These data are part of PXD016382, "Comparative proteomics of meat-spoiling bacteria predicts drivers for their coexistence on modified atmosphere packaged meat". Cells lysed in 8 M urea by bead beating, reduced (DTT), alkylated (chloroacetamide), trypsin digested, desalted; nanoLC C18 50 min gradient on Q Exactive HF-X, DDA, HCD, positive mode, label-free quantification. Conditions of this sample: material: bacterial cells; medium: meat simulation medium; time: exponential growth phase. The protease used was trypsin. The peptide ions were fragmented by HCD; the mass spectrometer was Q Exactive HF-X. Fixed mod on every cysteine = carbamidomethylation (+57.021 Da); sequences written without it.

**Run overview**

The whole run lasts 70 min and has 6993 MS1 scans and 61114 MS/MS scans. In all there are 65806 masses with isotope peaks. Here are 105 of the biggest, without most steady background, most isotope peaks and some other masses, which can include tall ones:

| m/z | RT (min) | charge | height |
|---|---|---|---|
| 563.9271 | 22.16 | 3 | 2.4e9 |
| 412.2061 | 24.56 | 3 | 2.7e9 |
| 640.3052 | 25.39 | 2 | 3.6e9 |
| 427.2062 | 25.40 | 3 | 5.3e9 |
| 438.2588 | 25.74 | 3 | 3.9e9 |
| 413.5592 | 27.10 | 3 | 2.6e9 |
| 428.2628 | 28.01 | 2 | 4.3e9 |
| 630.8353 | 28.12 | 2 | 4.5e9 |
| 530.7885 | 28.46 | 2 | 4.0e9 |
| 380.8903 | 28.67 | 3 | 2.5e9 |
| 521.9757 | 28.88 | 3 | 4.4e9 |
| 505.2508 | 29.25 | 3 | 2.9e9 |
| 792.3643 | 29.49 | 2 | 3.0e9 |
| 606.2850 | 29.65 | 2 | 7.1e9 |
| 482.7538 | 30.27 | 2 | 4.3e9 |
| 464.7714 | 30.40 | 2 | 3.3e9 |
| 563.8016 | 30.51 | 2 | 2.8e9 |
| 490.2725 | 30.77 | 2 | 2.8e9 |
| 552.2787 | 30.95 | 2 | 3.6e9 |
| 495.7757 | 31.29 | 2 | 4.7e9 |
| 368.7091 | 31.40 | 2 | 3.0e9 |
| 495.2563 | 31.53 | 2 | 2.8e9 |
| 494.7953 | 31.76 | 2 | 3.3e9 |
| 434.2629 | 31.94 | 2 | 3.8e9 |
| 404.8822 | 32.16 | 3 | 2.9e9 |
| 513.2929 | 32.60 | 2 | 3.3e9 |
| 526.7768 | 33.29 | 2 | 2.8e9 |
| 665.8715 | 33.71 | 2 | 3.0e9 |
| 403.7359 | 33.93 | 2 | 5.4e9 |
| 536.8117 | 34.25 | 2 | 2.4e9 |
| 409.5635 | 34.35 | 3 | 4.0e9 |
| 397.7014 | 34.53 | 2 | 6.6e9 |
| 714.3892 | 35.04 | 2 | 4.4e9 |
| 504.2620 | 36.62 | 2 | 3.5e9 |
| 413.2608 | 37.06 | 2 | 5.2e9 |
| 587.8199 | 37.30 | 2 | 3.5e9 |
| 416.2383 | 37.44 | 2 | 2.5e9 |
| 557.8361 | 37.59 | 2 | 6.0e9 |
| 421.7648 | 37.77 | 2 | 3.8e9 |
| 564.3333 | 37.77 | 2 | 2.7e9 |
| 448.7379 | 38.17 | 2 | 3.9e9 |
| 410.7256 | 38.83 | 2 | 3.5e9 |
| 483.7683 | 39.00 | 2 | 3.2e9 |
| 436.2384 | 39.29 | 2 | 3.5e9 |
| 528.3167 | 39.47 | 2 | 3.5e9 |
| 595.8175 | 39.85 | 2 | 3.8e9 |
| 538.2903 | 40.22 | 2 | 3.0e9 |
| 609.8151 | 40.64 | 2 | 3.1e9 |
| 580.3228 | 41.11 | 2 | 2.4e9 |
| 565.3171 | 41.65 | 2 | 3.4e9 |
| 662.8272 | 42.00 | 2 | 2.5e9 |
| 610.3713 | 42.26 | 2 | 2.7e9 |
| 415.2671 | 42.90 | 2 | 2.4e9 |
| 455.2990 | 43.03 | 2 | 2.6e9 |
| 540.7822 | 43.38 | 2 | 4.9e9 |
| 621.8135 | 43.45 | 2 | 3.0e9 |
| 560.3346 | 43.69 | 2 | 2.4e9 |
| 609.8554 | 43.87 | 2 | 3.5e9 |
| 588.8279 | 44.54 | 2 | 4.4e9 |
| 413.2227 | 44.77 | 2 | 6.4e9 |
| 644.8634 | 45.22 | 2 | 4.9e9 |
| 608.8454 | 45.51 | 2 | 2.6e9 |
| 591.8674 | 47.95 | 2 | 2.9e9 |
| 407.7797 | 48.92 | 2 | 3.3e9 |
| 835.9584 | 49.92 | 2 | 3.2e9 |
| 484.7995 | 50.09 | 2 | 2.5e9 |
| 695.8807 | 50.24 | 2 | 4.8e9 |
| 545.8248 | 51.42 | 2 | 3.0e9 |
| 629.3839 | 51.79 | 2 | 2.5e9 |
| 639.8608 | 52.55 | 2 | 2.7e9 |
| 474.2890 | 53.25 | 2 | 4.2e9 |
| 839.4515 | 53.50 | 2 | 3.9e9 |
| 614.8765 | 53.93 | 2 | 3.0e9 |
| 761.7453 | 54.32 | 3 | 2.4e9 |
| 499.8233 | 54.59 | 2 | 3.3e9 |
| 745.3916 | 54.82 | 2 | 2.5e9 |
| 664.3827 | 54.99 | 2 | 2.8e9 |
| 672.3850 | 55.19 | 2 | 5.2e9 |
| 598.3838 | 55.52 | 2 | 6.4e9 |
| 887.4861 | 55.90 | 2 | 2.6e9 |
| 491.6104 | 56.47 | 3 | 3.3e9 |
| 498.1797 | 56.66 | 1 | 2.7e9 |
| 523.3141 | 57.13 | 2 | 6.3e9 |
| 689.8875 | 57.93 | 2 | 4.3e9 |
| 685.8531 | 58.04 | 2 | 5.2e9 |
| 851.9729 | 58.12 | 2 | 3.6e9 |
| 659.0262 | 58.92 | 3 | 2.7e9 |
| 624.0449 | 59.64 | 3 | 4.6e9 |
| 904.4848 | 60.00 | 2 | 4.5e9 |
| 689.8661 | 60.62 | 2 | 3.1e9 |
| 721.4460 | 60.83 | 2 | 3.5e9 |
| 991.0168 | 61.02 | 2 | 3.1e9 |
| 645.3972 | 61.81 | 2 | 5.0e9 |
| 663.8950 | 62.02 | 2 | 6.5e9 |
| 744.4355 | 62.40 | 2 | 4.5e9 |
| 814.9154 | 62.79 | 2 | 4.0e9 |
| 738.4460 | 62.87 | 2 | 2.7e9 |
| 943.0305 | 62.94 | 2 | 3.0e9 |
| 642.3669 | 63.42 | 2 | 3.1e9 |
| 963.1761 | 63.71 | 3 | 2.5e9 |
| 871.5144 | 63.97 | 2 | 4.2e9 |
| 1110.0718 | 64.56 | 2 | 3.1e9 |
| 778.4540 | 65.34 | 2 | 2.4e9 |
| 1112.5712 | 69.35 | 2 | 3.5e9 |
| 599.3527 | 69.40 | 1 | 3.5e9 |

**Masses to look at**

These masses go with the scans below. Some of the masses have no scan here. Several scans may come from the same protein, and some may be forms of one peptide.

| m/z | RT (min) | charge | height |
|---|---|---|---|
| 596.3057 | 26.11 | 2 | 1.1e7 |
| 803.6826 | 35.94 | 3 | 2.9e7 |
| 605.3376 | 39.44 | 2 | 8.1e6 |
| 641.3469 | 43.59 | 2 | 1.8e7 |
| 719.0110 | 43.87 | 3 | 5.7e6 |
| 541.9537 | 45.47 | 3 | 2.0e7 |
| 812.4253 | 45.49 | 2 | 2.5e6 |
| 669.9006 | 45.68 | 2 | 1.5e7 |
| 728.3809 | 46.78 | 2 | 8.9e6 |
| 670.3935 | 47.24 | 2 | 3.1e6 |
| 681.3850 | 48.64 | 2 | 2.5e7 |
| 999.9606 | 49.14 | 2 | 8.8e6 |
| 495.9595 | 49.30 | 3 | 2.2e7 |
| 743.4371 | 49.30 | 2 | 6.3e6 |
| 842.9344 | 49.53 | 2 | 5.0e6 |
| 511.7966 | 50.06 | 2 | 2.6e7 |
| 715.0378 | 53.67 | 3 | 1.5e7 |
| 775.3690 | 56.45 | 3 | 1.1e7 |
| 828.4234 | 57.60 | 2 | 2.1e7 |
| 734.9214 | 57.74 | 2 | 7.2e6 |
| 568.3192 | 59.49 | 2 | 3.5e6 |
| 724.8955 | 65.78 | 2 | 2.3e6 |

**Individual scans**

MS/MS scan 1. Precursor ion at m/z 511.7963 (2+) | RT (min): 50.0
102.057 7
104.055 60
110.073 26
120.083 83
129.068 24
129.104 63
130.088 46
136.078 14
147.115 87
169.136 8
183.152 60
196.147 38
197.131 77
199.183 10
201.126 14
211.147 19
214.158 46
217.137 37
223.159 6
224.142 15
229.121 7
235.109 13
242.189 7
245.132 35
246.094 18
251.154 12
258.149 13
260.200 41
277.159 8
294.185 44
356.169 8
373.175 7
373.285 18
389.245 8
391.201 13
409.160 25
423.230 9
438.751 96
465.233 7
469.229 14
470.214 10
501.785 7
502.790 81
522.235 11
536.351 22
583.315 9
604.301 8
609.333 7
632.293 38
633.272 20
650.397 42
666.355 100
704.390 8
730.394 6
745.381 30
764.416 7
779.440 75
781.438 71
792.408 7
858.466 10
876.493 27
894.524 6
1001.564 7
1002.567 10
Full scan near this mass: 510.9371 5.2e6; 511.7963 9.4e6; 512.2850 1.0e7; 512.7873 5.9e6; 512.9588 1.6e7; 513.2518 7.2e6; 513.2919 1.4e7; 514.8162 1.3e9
Peaks accounted for:
147.115: y1
260.200: y2
373.285: y3
536.351: y4
650.397: y5
781.438: y6
894.524: y7
129.104: y1-H2O
130.088: y1-NH3
242.189: y2-H2O
764.416: y6-NH3
224.142: b2-H2O
356.169: b3-NH3
469.229: b4-H2O
470.214: b4-NH3
632.293: b5-H2O
745.381: b6-H2O
858.466: b7-H2O
214.158: a2
502.790: precursor-H2O++
391.201: internal NYL
409.160: internal MNY
104.055: M immonium
136.078: Y immonium
Peptide candidates: {"QIMNYLLK": "99%"}
Protein: YqeG family HAD IIIA-type phosphatase (MX635_06545, A0AAW8R8E4)
Likely co-fragmented peptide: FPIGSVEFK [z=2] - b2 245.132, y2 294.185, y3 423.230, y5 609.333, y6 666.355, y7 779.440, y8 876.493

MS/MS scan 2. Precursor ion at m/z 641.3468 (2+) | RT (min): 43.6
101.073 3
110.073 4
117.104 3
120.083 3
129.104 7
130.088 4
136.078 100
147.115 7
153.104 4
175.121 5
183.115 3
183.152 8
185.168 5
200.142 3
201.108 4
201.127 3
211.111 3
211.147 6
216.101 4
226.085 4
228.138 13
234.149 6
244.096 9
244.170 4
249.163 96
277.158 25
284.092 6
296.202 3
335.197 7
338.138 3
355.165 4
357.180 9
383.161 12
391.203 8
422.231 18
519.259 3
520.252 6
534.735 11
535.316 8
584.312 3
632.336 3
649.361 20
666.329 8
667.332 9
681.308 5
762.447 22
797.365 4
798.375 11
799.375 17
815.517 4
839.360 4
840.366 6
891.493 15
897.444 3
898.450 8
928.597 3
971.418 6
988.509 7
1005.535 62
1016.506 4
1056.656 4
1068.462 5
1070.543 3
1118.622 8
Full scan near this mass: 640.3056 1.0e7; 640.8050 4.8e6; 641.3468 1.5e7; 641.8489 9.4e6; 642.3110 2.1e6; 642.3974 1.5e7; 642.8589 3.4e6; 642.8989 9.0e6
Peaks accounted for:
147.115: y1
234.149: y2
335.197: y3
422.231: y4
535.316: y5
649.361: y6
762.447: y7
891.493: y8
1005.535: y9
1118.622: y10
277.158: b2
391.203: b3
520.252: b4
129.104: y1-H2O
130.088: y1-NH3
988.509: y9-NH3
249.163: a2
632.336: precursor-H2O++
183.115: internal LS-H2O
200.142: internal LN-CO
201.127: internal LS
216.101: internal NE-CO
226.085: internal NE-H2O
228.138: internal LN
244.096: internal NE
357.180: internal LNE
136.078: Y immonium
Peptide candidates: {"YLNELNLSTSK": "99%"}
Protein: AI-2E family transporter (CKN69_04420, A0A7Z8G6I8)

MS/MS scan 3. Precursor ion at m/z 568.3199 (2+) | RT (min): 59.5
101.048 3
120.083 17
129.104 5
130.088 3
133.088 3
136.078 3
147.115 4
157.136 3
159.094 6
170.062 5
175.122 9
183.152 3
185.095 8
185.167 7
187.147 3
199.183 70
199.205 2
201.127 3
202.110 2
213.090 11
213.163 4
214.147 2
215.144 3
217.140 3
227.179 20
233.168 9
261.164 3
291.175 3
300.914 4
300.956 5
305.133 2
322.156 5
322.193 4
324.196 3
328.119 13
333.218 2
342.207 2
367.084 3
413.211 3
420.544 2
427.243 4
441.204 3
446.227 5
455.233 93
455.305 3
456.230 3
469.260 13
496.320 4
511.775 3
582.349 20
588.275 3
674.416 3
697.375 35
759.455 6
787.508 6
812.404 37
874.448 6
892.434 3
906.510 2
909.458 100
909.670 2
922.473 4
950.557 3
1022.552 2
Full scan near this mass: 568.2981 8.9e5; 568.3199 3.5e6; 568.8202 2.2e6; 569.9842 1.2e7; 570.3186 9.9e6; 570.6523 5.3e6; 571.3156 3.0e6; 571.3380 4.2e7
Peaks accounted for:
175.122: y1
322.193: y2
469.260: y3
582.349: y4
697.375: y5
812.404: y6
909.458: y7
455.233: y7++
1022.552: y8
511.775: y8++
227.179: b2
892.434: y7-NH3
446.227: y7-H2O++
199.183: a2
185.095: internal PD-CO
213.090: internal PD
233.168: internal LF-CO
261.164: internal LF
328.119: internal PDD
441.204: internal LPDD
588.275: internal PDDLF
120.083: F immonium
Peptide candidates: {"ILPDDLFFR": "99%"}
Protein: MFS transporter (CKN69_13130, A0A7Z8CWU3)

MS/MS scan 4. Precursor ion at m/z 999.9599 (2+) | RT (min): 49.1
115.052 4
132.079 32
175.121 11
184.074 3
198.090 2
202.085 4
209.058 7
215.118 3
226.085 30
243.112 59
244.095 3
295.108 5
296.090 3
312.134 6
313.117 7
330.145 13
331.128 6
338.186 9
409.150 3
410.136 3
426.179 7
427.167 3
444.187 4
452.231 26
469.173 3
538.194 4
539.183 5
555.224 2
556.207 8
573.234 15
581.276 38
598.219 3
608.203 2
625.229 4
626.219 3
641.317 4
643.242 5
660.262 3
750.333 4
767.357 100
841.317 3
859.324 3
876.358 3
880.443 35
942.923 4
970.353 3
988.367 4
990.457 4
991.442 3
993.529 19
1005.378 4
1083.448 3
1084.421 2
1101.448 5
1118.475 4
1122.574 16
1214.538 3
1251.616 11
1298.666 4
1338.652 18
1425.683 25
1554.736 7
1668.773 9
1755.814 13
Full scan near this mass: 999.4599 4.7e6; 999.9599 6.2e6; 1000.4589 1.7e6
Peaks accounted for:
175.121: y1
338.186: y2
452.231: y3
581.276: y4
767.357: y5
880.443: y6
993.529: y7
1122.574: y8
1251.616: y9
1338.652: y10
1425.683: y11
1554.736: y12
1668.773: y13
1755.814: y14
243.112: b2
330.145: b3
444.187: b4
573.234: b5
660.262: b6
1118.475: b10
750.333: y5-NH3
226.085: b2-NH3
312.134: b3-H2O
313.117: b3-NH3
426.179: b4-H2O
427.167: b4-NH3
555.224: b5-H2O
556.207: b5-NH3
643.242: b6-NH3
859.324: b8-NH3
988.367: b9-NH3
1101.448: b10-NH3
1214.538: b11-NH3
215.118: a2
990.457: precursor-H2O++
184.074: internal SN-H2O
202.085: internal SN
244.095: internal NE
331.128: internal SNE
Peptide candidates: {"NQSNESSEELIWENYR selected as M+1": "99%"}
Protein: DUF4767 domain-containing protein (CKN69_05140, A0A7Z8G5T8)

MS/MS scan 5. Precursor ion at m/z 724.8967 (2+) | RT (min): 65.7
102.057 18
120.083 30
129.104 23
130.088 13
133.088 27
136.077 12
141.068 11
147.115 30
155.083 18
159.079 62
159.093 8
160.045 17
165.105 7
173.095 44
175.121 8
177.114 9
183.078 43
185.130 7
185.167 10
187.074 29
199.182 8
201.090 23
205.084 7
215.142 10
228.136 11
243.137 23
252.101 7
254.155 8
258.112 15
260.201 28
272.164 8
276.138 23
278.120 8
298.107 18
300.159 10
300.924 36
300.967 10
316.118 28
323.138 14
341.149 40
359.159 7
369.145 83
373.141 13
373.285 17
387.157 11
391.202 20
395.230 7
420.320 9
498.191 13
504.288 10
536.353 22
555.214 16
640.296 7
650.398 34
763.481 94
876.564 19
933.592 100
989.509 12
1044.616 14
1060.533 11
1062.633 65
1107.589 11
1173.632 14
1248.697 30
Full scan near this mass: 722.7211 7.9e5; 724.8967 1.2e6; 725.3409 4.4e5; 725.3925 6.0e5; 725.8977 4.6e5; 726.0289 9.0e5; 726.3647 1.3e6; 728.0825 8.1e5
Peaks accounted for: no assignments
Peptide candidates: no reliable match

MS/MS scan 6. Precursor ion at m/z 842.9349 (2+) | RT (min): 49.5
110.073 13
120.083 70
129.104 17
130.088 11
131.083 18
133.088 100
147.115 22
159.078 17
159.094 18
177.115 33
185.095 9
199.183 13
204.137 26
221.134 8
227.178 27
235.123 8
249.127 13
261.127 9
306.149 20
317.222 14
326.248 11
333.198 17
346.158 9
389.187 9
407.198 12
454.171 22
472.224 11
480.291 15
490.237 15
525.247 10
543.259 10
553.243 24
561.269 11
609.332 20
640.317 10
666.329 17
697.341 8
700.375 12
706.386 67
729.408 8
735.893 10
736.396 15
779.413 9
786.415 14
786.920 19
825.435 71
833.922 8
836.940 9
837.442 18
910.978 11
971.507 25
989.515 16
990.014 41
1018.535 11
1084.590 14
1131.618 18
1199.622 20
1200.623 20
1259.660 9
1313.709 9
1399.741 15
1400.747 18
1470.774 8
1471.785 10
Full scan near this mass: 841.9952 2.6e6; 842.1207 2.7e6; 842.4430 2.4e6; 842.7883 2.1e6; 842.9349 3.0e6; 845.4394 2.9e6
Peaks accounted for:
147.115: y1
333.198: y2
1018.535: y8
1131.618: y9
454.171: b4
553.243: b5
666.329: b6
779.413: b7
129.104: y1-H2O
130.088: y1-NH3
525.247: a5
833.922: precursor-NH3++
110.073: H immonium
159.094: W immonium
Peptide candidates: {"NSDHVIINTEDLWK selected as M+1": "90%"}
Protein: DUF4767 domain-containing protein (CKN69_05140, A0A7Z8G5T8)

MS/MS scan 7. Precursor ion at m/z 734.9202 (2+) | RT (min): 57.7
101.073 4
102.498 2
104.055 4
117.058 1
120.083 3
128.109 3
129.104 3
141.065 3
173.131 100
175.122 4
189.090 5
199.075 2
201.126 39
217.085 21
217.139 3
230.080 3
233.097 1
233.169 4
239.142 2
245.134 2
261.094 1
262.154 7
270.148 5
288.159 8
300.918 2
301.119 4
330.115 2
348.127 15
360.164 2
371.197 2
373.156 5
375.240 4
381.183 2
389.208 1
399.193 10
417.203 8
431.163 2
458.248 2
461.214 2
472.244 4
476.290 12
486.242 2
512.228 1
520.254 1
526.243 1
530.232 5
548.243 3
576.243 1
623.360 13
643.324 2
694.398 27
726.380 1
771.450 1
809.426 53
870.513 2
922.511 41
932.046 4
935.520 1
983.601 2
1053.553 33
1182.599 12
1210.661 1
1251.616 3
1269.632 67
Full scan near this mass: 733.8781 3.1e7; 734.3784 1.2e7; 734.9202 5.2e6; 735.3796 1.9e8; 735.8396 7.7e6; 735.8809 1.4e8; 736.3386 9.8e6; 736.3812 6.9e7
Peaks accounted for:
771.450: y6
870.513: y7
983.601: y8
373.156: b3
486.242: b4
129.104: y1-H2O
809.426: b7-H2O
458.248: a4
101.073: Q immonium
120.083: F immonium
Peptide candidates: {"(-17.03)-QFNLLVERPELK": "90%"}
Protein: AI-2E family transporter (CKN69_04420, A0A7Z8G6I8)
Likely co-fragmented peptide: TVSEMIDAFTISR [z=2] - y1 175.122, b2 201.126, y2 262.154, b3 288.159, y3 375.240, b4 417.203, y4 476.290, b5 548.243, y5 623.360, y6 694.398, y8 922.511, y9 1053.553, y10 1182.599, y11 1269.632

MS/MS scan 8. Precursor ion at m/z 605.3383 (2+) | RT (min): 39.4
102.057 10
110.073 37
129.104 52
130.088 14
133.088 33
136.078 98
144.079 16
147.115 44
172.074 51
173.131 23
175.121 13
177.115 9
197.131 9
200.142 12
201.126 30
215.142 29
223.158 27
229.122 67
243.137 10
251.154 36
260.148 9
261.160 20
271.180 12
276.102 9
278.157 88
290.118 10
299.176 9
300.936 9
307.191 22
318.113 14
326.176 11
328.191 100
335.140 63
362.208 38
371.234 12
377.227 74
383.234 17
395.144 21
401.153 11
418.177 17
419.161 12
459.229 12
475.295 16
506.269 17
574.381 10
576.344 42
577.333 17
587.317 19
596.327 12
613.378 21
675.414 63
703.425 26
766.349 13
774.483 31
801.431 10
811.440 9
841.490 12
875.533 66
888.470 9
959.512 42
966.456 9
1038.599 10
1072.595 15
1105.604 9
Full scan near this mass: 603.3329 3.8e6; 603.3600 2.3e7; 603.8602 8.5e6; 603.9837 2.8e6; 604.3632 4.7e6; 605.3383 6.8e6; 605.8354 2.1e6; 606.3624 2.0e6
Peaks accounted for:
147.115: y1
261.160: y2
362.208: y3
475.295: y4
576.344: y5
675.414: y6
774.483: y7
875.533: y8
1038.599: y9
172.074: b2
335.140: b3
129.104: y1-H2O
130.088: y1-NH3
318.113: b3-NH3
418.177: b4-H2O
419.161: b4-NH3
144.079: a2
596.327: precursor-H2O++
136.078: Y immonium
Peptide candidates: {"NGYTVVTITNK": "99%"}
Protein: DUF4767 domain-containing protein (CKN69_05140, A0A7Z8G5T8)

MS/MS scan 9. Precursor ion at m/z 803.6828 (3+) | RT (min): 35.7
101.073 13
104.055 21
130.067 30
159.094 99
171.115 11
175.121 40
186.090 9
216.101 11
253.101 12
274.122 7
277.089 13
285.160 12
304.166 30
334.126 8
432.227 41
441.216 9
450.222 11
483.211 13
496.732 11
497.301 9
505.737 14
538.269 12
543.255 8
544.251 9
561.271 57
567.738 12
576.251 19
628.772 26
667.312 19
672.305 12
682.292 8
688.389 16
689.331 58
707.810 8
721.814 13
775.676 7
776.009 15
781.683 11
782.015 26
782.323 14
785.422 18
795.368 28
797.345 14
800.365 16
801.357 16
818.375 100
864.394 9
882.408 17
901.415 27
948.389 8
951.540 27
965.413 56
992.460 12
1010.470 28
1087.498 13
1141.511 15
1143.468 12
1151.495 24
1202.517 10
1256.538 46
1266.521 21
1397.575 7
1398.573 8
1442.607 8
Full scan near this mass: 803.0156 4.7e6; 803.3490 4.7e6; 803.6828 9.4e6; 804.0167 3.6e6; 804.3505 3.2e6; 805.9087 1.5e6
Peaks accounted for: no assignments
Peptide candidates: not identified

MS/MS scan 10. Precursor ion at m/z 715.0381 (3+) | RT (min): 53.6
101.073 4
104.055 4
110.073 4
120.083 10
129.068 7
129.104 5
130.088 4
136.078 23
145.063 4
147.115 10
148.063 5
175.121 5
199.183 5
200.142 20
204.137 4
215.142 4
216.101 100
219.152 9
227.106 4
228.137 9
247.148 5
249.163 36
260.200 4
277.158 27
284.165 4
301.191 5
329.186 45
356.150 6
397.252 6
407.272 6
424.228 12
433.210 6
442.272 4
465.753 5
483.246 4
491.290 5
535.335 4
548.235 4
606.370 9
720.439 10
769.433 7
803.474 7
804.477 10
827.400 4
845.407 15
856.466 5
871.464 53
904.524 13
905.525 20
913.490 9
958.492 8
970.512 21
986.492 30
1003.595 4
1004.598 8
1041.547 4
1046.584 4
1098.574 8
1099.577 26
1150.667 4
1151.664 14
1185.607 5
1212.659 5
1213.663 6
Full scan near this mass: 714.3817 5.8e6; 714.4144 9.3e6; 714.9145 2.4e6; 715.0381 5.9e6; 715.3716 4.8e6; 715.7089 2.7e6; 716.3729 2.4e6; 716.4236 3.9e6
Peaks accounted for:
147.115: y1
260.200: y2
407.272: y3
204.137: y3++
535.335: y4
606.370: y5
769.433: y6
856.466: y7
913.490: y8
970.512: y9
1041.547: y10
1098.574: y11
1185.607: y12
483.246: b4
845.407: b7
958.492: b8
129.104: y1-H2O
130.088: y1-NH3
827.400: b7-H2O
101.073: Q immonium
104.055: M immonium
110.073: H immonium
120.083: F immonium
136.078: Y immonium
Peptide candidates: {"MTLHFTNISGAGGSYAQFIK": "99%"}
Protein: DUF4767 domain-containing protein (CKN69_05140, A0A7Z8G5T8)
Likely co-fragmented peptide: TNIIDPLLDEER [z=2] - y1 175.121, b2 216.101, b3 329.186, y3 433.210, b4 442.272, y4 548.235, y7 871.464, y8 986.492, y9 1099.577, y10 1212.659

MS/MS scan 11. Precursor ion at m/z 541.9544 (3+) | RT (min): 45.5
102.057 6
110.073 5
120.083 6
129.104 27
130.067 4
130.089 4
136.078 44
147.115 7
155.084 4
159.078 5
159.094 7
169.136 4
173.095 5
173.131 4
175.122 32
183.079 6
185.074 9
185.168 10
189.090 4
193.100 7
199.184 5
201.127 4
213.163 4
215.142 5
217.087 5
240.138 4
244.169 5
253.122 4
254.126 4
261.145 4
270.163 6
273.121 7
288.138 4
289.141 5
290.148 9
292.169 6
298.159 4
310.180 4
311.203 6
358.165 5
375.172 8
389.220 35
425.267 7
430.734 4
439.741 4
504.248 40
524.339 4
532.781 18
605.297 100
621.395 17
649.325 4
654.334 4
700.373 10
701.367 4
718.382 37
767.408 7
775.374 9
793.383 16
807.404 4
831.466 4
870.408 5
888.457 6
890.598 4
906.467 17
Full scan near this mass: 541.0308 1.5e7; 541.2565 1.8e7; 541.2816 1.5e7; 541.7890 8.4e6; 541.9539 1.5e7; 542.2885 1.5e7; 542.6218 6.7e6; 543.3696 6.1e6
Peaks accounted for:
175.122: y1
290.148: y2
389.220: y3
504.248: y4
605.297: y5
718.382: y6
831.466: y7
292.169: b2
649.325: b5
793.383: b7
906.467: b8
273.121: y2-NH3
700.373: y6-H2O
775.374: b7-H2O
888.457: b8-H2O
173.131: internal SL-CO
189.090: internal TD-CO
201.127: internal SL
215.142: internal LT
217.087: internal TD
358.165: internal EEV
102.057: E immonium
136.078: Y immonium
Peptide candidates: {"YKEEVGSLLTDVDR": "98%"}
Protein: AI-2E family transporter (CKN69_04420, A0A7Z8G6I8)

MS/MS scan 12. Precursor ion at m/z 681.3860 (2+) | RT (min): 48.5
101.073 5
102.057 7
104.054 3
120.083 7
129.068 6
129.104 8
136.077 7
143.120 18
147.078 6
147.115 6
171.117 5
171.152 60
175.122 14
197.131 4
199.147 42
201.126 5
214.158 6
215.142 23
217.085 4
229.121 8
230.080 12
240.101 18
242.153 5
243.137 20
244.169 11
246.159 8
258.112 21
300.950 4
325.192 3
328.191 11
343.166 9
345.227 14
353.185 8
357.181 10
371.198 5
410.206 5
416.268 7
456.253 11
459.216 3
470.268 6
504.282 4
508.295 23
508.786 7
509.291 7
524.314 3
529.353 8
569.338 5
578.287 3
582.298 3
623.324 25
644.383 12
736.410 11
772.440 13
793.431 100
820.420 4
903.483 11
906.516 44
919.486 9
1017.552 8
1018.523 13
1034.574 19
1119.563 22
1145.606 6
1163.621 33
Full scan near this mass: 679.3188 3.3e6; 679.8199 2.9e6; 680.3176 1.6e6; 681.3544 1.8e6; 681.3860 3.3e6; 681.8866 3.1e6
Peaks accounted for:
175.122: y1
246.159: y2
345.227: y3
508.295: y4
623.324: y5
736.410: y6
793.431: y7
906.516: y8
1034.574: y9
1163.621: y10
199.147: b2
328.191: b3
456.253: b4
569.338: b5
1017.552: y9-NH3
508.786: y9-H2O++
1145.606: y10-H2O
171.152: a2
143.120: internal LG-CO
171.117: internal LG
201.126: internal VE-CO
214.158: internal QL-CO
229.121: internal VE
240.101: internal EQ-H2O
242.153: internal QL
258.112: internal EQ
353.185: internal EQL-H2O
357.181: internal VEQ
371.198: internal EQL
470.268: internal VEQL
101.073: Q immonium
102.057: E immonium
136.077: Y immonium
509.291: y9-H2O++ isotope
Peptide candidates: {"VVEQLGLDYVAR": "99%"}
Protein: YqeG family HAD IIIA-type phosphatase (MX635_06545, A0AAW8R8E4)
Likely co-fragmented peptide: LETDMQDIAGLR [z=2] - b2 243.137, y4 416.268, b4 459.216, y5 529.353, y6 644.383, y7 772.440, y8 903.483, y10 1119.563

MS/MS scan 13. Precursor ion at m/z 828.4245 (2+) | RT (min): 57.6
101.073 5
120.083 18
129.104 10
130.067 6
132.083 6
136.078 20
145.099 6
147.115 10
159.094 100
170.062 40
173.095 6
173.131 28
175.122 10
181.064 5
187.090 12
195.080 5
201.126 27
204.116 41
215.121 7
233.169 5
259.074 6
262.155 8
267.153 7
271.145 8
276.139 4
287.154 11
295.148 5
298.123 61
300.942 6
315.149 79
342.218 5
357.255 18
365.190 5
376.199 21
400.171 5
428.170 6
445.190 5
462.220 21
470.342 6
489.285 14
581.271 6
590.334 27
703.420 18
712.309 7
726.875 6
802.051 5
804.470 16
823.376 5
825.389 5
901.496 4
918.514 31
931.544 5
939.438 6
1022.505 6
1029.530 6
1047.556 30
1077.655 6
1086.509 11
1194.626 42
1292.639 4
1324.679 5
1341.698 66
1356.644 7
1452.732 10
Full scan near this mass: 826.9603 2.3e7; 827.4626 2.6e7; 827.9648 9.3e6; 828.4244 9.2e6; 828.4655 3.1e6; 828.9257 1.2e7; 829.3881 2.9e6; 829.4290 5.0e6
Peaks accounted for:
175.122: y1
262.155: y2
376.199: y3
489.285: y4
590.334: y5
703.420: y6
804.470: y7
918.514: y8
1047.556: y9
1194.626: y10
1341.698: y11
315.149: b2
462.220: b3
1324.679: y11-NH3
1452.732: y12-NH3
726.875: y12-NH3++
298.123: b2-NH3
445.190: b3-NH3
287.154: a2
267.153: internal FF-CO
276.139: internal QF
295.148: internal FF
101.073: Q immonium
120.083: F immonium
159.094: W immonium
Peptide candidates: {"WQFFENTLTINSR": "99%"}
Protein: DUF4767 domain-containing protein (CKN69_05140, A0A7Z8G5T8)

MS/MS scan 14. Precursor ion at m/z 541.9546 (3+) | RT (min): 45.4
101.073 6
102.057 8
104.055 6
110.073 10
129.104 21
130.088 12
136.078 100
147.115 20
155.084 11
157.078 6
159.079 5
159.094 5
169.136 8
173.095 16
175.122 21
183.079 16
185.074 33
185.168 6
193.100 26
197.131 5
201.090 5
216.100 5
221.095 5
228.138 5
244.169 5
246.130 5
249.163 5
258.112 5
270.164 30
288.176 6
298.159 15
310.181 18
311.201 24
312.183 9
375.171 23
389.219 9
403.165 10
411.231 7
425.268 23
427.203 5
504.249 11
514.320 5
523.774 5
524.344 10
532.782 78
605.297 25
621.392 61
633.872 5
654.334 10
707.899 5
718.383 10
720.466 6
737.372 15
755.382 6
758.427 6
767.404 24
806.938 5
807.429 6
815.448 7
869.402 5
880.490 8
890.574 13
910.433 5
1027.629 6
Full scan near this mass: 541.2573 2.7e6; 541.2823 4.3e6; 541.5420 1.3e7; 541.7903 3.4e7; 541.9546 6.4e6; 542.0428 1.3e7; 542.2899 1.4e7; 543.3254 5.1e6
Same precursor as scan 11 and at about the same time. Recurring here: scan 11's y1, y3, y4, y5 and y6.
Peaks accounted for:
175.122: y1
389.219: y3
504.249: y4
605.297: y5
718.383: y6
102.057: E immonium
136.078: Y immonium
Peptide candidates: {"YKEEVGSLLTDVDR": "90%"}
Protein: AI-2E family transporter (CKN69_04420, A0A7Z8G6I8)
Likely co-fragmented peptide: EAGYINTMQQHGLVPVIHR [z=4] - b2 201.090, b3 258.112, y2 312.183, y3 425.268, y5 621.392, y6 720.466, y8 890.574, y9 1027.629

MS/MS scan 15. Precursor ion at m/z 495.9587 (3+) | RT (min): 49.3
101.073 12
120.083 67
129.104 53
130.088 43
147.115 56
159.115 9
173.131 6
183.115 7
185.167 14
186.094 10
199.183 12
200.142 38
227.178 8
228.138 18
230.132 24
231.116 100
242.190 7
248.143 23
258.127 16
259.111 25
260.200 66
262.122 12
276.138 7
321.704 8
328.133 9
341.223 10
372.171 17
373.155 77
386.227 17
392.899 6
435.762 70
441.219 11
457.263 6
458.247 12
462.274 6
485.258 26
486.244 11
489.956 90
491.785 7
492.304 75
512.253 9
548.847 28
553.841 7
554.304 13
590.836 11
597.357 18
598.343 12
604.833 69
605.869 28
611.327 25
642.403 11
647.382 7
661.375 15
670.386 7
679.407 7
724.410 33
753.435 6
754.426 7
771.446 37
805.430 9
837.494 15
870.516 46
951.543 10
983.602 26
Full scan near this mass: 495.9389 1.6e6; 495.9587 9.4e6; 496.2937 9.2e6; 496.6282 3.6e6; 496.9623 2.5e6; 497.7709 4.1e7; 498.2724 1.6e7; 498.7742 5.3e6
Against scan 7, this peptide measures about 17.03 Da heavier. Recurring here: scan 7's y6, y7 and y8.
Peaks accounted for:
147.115: y1
260.200: y2
642.403: y5
321.704: y5++
771.446: y6
386.227: y6++
870.516: y7
435.762: y7++
983.602: y8
492.304: y8++
548.847: y9++
605.869: y10++
679.407: y11++
276.138: b2
670.386: b11++
129.104: y1-H2O
130.088: y1-NH3
242.190: y2-H2O
753.435: y6-H2O
754.426: y6-NH3
597.357: y10-NH3++
258.127: b2-H2O
259.111: b2-NH3
372.171: b3-H2O
373.155: b3-NH3
485.258: b4-H2O
486.244: b4-NH3
598.343: b5-H2O
491.785: b8-H2O++
604.833: b10-H2O++
661.375: b11-H2O++
101.073: a1
248.143: a2
489.956: precursor-H2O+++
199.183: internal LL-CO
200.142: internal NL-CO
227.178: internal LL
228.138: internal NL
262.122: internal FN
341.223: internal NLL
512.253: internal ERPE
120.083: F immonium
Peptide candidates: {"QFNLLVERPELK": "99%"}
Protein: AI-2E family transporter (CKN69_04420, A0A7Z8G6I8)

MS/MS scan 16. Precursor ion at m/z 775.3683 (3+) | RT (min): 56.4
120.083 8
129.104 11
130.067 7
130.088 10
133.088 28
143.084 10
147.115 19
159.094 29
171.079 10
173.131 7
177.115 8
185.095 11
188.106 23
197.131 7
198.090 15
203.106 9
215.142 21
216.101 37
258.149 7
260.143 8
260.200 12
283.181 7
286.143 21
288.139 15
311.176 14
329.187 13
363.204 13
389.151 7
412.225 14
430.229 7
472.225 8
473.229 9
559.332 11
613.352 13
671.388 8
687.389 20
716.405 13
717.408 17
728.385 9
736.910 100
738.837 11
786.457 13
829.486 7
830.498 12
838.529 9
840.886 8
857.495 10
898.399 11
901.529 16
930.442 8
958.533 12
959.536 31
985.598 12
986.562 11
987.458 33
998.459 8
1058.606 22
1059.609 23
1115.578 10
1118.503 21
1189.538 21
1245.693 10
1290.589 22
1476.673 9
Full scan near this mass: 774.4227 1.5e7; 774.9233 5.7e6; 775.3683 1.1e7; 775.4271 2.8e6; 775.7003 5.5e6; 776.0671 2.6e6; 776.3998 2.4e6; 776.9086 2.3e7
Peaks accounted for:
363.204: y3
613.352: y5
728.385: y6
930.442: y8
987.458: y9
1118.503: y10
1189.538: y11
1290.589: y12
1476.673: y13
738.837: y13++
840.886: y15++
898.399: y16++
998.459: y18++
216.101: b2
329.187: b3
430.229: b4
198.090: b2-H2O
311.176: b3-H2O
412.225: b4-H2O
188.106: a2
120.083: F immonium
159.094: W immonium
Peptide candidates: {"NTLTVDGFWTAMGSDDHITSR": "99%"}
Protein: DUF4767 domain-containing protein (CKN69_05140, A0A7Z8G5T8)

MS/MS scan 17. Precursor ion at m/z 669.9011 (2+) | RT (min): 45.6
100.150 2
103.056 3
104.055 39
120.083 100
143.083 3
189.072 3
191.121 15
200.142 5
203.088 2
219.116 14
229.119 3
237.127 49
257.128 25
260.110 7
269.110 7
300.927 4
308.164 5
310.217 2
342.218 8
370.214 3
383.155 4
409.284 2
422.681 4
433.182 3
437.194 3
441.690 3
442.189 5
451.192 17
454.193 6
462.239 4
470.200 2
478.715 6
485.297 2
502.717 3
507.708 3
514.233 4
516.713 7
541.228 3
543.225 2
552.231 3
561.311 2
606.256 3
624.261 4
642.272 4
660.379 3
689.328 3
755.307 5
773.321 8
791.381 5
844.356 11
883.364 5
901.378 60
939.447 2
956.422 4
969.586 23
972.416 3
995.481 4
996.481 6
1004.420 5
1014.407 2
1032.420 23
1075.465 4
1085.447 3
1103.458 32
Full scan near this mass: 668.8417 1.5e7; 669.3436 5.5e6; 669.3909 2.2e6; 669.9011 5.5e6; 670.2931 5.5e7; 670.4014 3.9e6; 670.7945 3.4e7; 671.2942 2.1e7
Peaks accounted for:
462.239: y4
561.311: y5
660.379: y6
969.586: y9
485.297: y9++
143.083: b2
257.128: b3
370.214: b4
342.218: a4
Peptide candidates: {"AANIPVIVVSNNK": "90%"}
Protein: YqeG family HAD IIIA-type phosphatase (MX635_06545, A0AAW8R8E4)

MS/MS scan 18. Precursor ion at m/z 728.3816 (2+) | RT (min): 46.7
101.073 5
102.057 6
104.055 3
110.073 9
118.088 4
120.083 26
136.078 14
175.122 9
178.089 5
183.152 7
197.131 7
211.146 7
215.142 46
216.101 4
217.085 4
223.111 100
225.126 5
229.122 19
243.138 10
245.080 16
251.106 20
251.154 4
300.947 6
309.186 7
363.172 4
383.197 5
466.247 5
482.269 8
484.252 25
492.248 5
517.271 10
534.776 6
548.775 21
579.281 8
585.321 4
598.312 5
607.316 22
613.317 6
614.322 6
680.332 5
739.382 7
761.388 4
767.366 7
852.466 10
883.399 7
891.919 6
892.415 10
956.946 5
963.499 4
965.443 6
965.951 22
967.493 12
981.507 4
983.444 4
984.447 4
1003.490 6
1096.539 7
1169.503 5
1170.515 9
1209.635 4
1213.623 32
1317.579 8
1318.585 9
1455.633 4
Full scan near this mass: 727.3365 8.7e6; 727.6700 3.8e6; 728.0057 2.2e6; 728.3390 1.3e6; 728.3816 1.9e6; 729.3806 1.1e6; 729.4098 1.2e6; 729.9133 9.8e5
Peaks accounted for:
118.088: y1
1003.490: y8
1213.623: y10
607.316: y10++
243.138: b2
852.466: b7
981.507: b8
1209.635: b10
229.122: y2-H2O
598.312: y10-H2O++
225.126: b2-H2O
963.499: b8-H2O
102.057: a1
215.142: a2
739.382: internal PLNREE
Peptide candidates: {"EIPLNREEIDEV": "85%"}
Protein: AI-2E family transporter (CKN69_04420, A0A7Z8G6I8)

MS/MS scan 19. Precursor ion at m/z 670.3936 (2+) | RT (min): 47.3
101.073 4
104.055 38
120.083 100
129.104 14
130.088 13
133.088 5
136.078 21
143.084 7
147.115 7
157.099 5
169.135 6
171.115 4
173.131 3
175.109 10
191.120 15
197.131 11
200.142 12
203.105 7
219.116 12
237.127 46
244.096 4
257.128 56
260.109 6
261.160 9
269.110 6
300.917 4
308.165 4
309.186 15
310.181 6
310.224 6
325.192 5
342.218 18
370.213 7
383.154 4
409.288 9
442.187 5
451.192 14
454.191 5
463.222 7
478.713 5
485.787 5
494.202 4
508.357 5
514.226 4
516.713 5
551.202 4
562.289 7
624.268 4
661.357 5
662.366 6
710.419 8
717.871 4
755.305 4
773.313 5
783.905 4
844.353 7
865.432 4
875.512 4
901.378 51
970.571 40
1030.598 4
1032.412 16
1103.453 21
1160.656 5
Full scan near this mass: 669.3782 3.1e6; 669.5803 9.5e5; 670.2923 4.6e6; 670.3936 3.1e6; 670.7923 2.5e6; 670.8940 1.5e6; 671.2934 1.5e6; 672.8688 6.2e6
Relative to scan 17, this peptide measures about 0.98 Da heavier. The peaks in common include scan 17's b2, b3 and b4. Moved by the same mass, divided by the ion's charge: that scan's y4 to 463.222, y5 to 562.289, y6 to 661.357, y9 to 970.571, y9++ to 485.787.
Peaks accounted for:
147.115: y1
261.160: y2
463.222: y4
562.289: y5
661.357: y6
970.571: y9
485.787: y9++
143.084: b2
257.128: b3
370.213: b4
129.104: y1-H2O
130.088: y1-NH3
342.218: a4
325.192: internal NIP
409.288: internal PVIV
508.357: internal PVIVV
Peptide candidates: {"AANIPVIVVSN(+0.98)NK": "85%", "AANIPVIVVSNN(+0.98)K": "10%"}
Protein: YqeG family HAD IIIA-type phosphatase (MX635_06545, A0AAW8R8E4)

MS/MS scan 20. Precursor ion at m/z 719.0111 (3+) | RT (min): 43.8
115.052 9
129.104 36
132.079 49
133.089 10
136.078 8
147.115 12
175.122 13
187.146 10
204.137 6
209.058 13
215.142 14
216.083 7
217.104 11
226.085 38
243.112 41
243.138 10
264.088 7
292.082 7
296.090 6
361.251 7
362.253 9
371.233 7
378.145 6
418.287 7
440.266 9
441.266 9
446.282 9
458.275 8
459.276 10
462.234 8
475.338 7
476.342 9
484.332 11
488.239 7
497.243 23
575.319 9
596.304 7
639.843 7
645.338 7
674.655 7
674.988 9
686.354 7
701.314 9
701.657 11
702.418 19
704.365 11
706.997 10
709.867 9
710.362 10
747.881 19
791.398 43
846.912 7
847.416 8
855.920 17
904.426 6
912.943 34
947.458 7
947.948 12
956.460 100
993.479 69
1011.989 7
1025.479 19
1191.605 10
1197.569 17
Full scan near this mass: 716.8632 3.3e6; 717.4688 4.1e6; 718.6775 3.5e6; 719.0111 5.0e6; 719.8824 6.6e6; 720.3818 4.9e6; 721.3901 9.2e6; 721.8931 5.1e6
Peaks accounted for:
175.122: y1
462.234: y6++
575.319: y8++
639.843: y9++
704.365: y10++
747.881: y11++
791.398: y12++
855.920: y13++
912.943: y14++
956.460: y15++
243.112: b2
846.912: y13-H2O++
904.426: y14-NH3++
947.458: y15-H2O++
947.948: y15-NH3++
226.085: b2-NH3
136.078: Y immonium
847.416: y13-H2O++ isotope
Peptide candidates: {"NQSNESSEELIWENYRR selected as M+1": "99%"}
Protein: DUF4767 domain-containing protein (CKN69_05140, A0A7Z8G5T8)

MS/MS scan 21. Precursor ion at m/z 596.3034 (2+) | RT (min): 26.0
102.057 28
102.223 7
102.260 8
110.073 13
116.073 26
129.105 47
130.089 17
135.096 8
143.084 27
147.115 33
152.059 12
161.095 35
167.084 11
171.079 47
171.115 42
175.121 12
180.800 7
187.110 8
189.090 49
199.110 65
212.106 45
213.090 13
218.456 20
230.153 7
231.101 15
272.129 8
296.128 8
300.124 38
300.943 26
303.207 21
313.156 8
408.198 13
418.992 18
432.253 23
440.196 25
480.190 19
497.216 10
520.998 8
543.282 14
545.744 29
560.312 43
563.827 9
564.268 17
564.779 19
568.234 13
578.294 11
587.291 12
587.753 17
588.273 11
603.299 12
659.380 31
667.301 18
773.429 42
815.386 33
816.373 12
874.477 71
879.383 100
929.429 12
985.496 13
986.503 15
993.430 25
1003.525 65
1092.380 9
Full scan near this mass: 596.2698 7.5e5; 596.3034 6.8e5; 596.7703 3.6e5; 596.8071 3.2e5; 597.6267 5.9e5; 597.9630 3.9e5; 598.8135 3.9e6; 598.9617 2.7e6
Peaks accounted for:
147.115: y1
303.207: y3
432.253: y4
560.312: y5
659.380: y6
773.429: y7
874.477: y8
1003.525: y9
189.090: b2
129.105: y1-H2O
130.089: y1-NH3
543.282: y5-NH3
986.503: y9-NH3
171.079: b2-H2O
300.124: b3-H2O
161.095: a2
102.057: E immonium
Peptide candidates: {"STETNVQEGVK": "99%"}
Protein: DUF4767 domain-containing protein (CKN69_05140, A0A7Z8G5T8)
Likely co-fragmented peptide: TPNPDVM(+15.99)CNK [z=2] - b2 199.110, b3 313.156, y4 568.234, y5 667.301, y7 879.383, y8 993.430

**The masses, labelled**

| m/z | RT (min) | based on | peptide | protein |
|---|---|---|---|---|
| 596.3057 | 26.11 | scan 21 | STETNVQEGVK | DUF4767 domain-containing protein (A0A7Z8G5T8) |
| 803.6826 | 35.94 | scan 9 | no label | - |
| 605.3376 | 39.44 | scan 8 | NGYTVVTITNK | DUF4767 domain-containing protein (A0A7Z8G5T8) |
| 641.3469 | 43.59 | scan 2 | YLNELNLSTSK | AI-2E family transporter (A0A7Z8G6I8) |
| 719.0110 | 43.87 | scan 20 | NQSNESSEELIWENYRR selected as M+1 | DUF4767 domain-containing protein (A0A7Z8G5T8) |
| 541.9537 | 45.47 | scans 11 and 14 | YKEEVGSLLTDVDR | AI-2E family transporter (A0A7Z8G6I8) |
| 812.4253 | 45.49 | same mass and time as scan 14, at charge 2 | YKEEVGSLLTDVDR | AI-2E family transporter (A0A7Z8G6I8) |
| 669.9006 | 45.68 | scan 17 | AANIPVIVVSNNK | YqeG family HAD IIIA-type phosphatase (A0AAW8R8E4) |
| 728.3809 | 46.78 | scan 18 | EIPLNREEIDEV | AI-2E family transporter (A0A7Z8G6I8) |
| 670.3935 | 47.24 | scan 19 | AANIPVIVVSN(+0.98)NK (site uncertain) | YqeG family HAD IIIA-type phosphatase (A0AAW8R8E4) |
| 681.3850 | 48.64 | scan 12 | VVEQLGLDYVAR | YqeG family HAD IIIA-type phosphatase (A0AAW8R8E4) |
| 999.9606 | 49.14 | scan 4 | NQSNESSEELIWENYR selected as M+1 | DUF4767 domain-containing protein (A0A7Z8G5T8) |
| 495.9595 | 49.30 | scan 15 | QFNLLVERPELK | AI-2E family transporter (A0A7Z8G6I8) |
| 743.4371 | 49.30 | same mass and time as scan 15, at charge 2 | QFNLLVERPELK | AI-2E family transporter (A0A7Z8G6I8) |
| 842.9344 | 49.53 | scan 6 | NSDHVIINTEDLWK selected as M+1 | DUF4767 domain-containing protein (A0A7Z8G5T8) |
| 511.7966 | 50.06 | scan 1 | QIMNYLLK | YqeG family HAD IIIA-type phosphatase (A0AAW8R8E4) |
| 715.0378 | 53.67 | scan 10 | MTLHFTNISGAGGSYAQFIK | DUF4767 domain-containing protein (A0A7Z8G5T8) |
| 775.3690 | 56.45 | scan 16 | NTLTVDGFWTAMGSDDHITSR | DUF4767 domain-containing protein (A0A7Z8G5T8) |
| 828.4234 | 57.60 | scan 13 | WQFFENTLTINSR | DUF4767 domain-containing protein (A0A7Z8G5T8) |
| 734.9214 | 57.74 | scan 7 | (-17.03)-QFNLLVERPELK | AI-2E family transporter (A0A7Z8G6I8) |
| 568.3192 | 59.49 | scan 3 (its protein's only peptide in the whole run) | ILPDDLFFR | MFS transporter (A0A7Z8CWU3) (rests on one peptide) |
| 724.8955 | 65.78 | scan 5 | no label | - |

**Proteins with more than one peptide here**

- Scans 1, 12, 17 and 19: 3 peptides of YqeG family HAD IIIA-type phosphatase (MX635_06545, A0AAW8R8E4). These scans cover residues 59-71, 78-89 and 156-163 of its 177 residues.
- Scans 2, 7, 11, 14, 15 and 18: 4 peptides of AI-2E family transporter (CKN69_04420, A0A7Z8G6I8). These scans cover residues 119-130, 137-147, 203-216 and 361-372 of its 372 residues.
- Scans 4, 6, 8, 10, 13, 16, 20 and 21: 8 peptides of DUF4767 domain-containing protein (CKN69_05140, A0A7Z8G5T8). These scans cover residues 72-116, 130-140, 214-230, 245-264 and 292-305 of its 307 residues.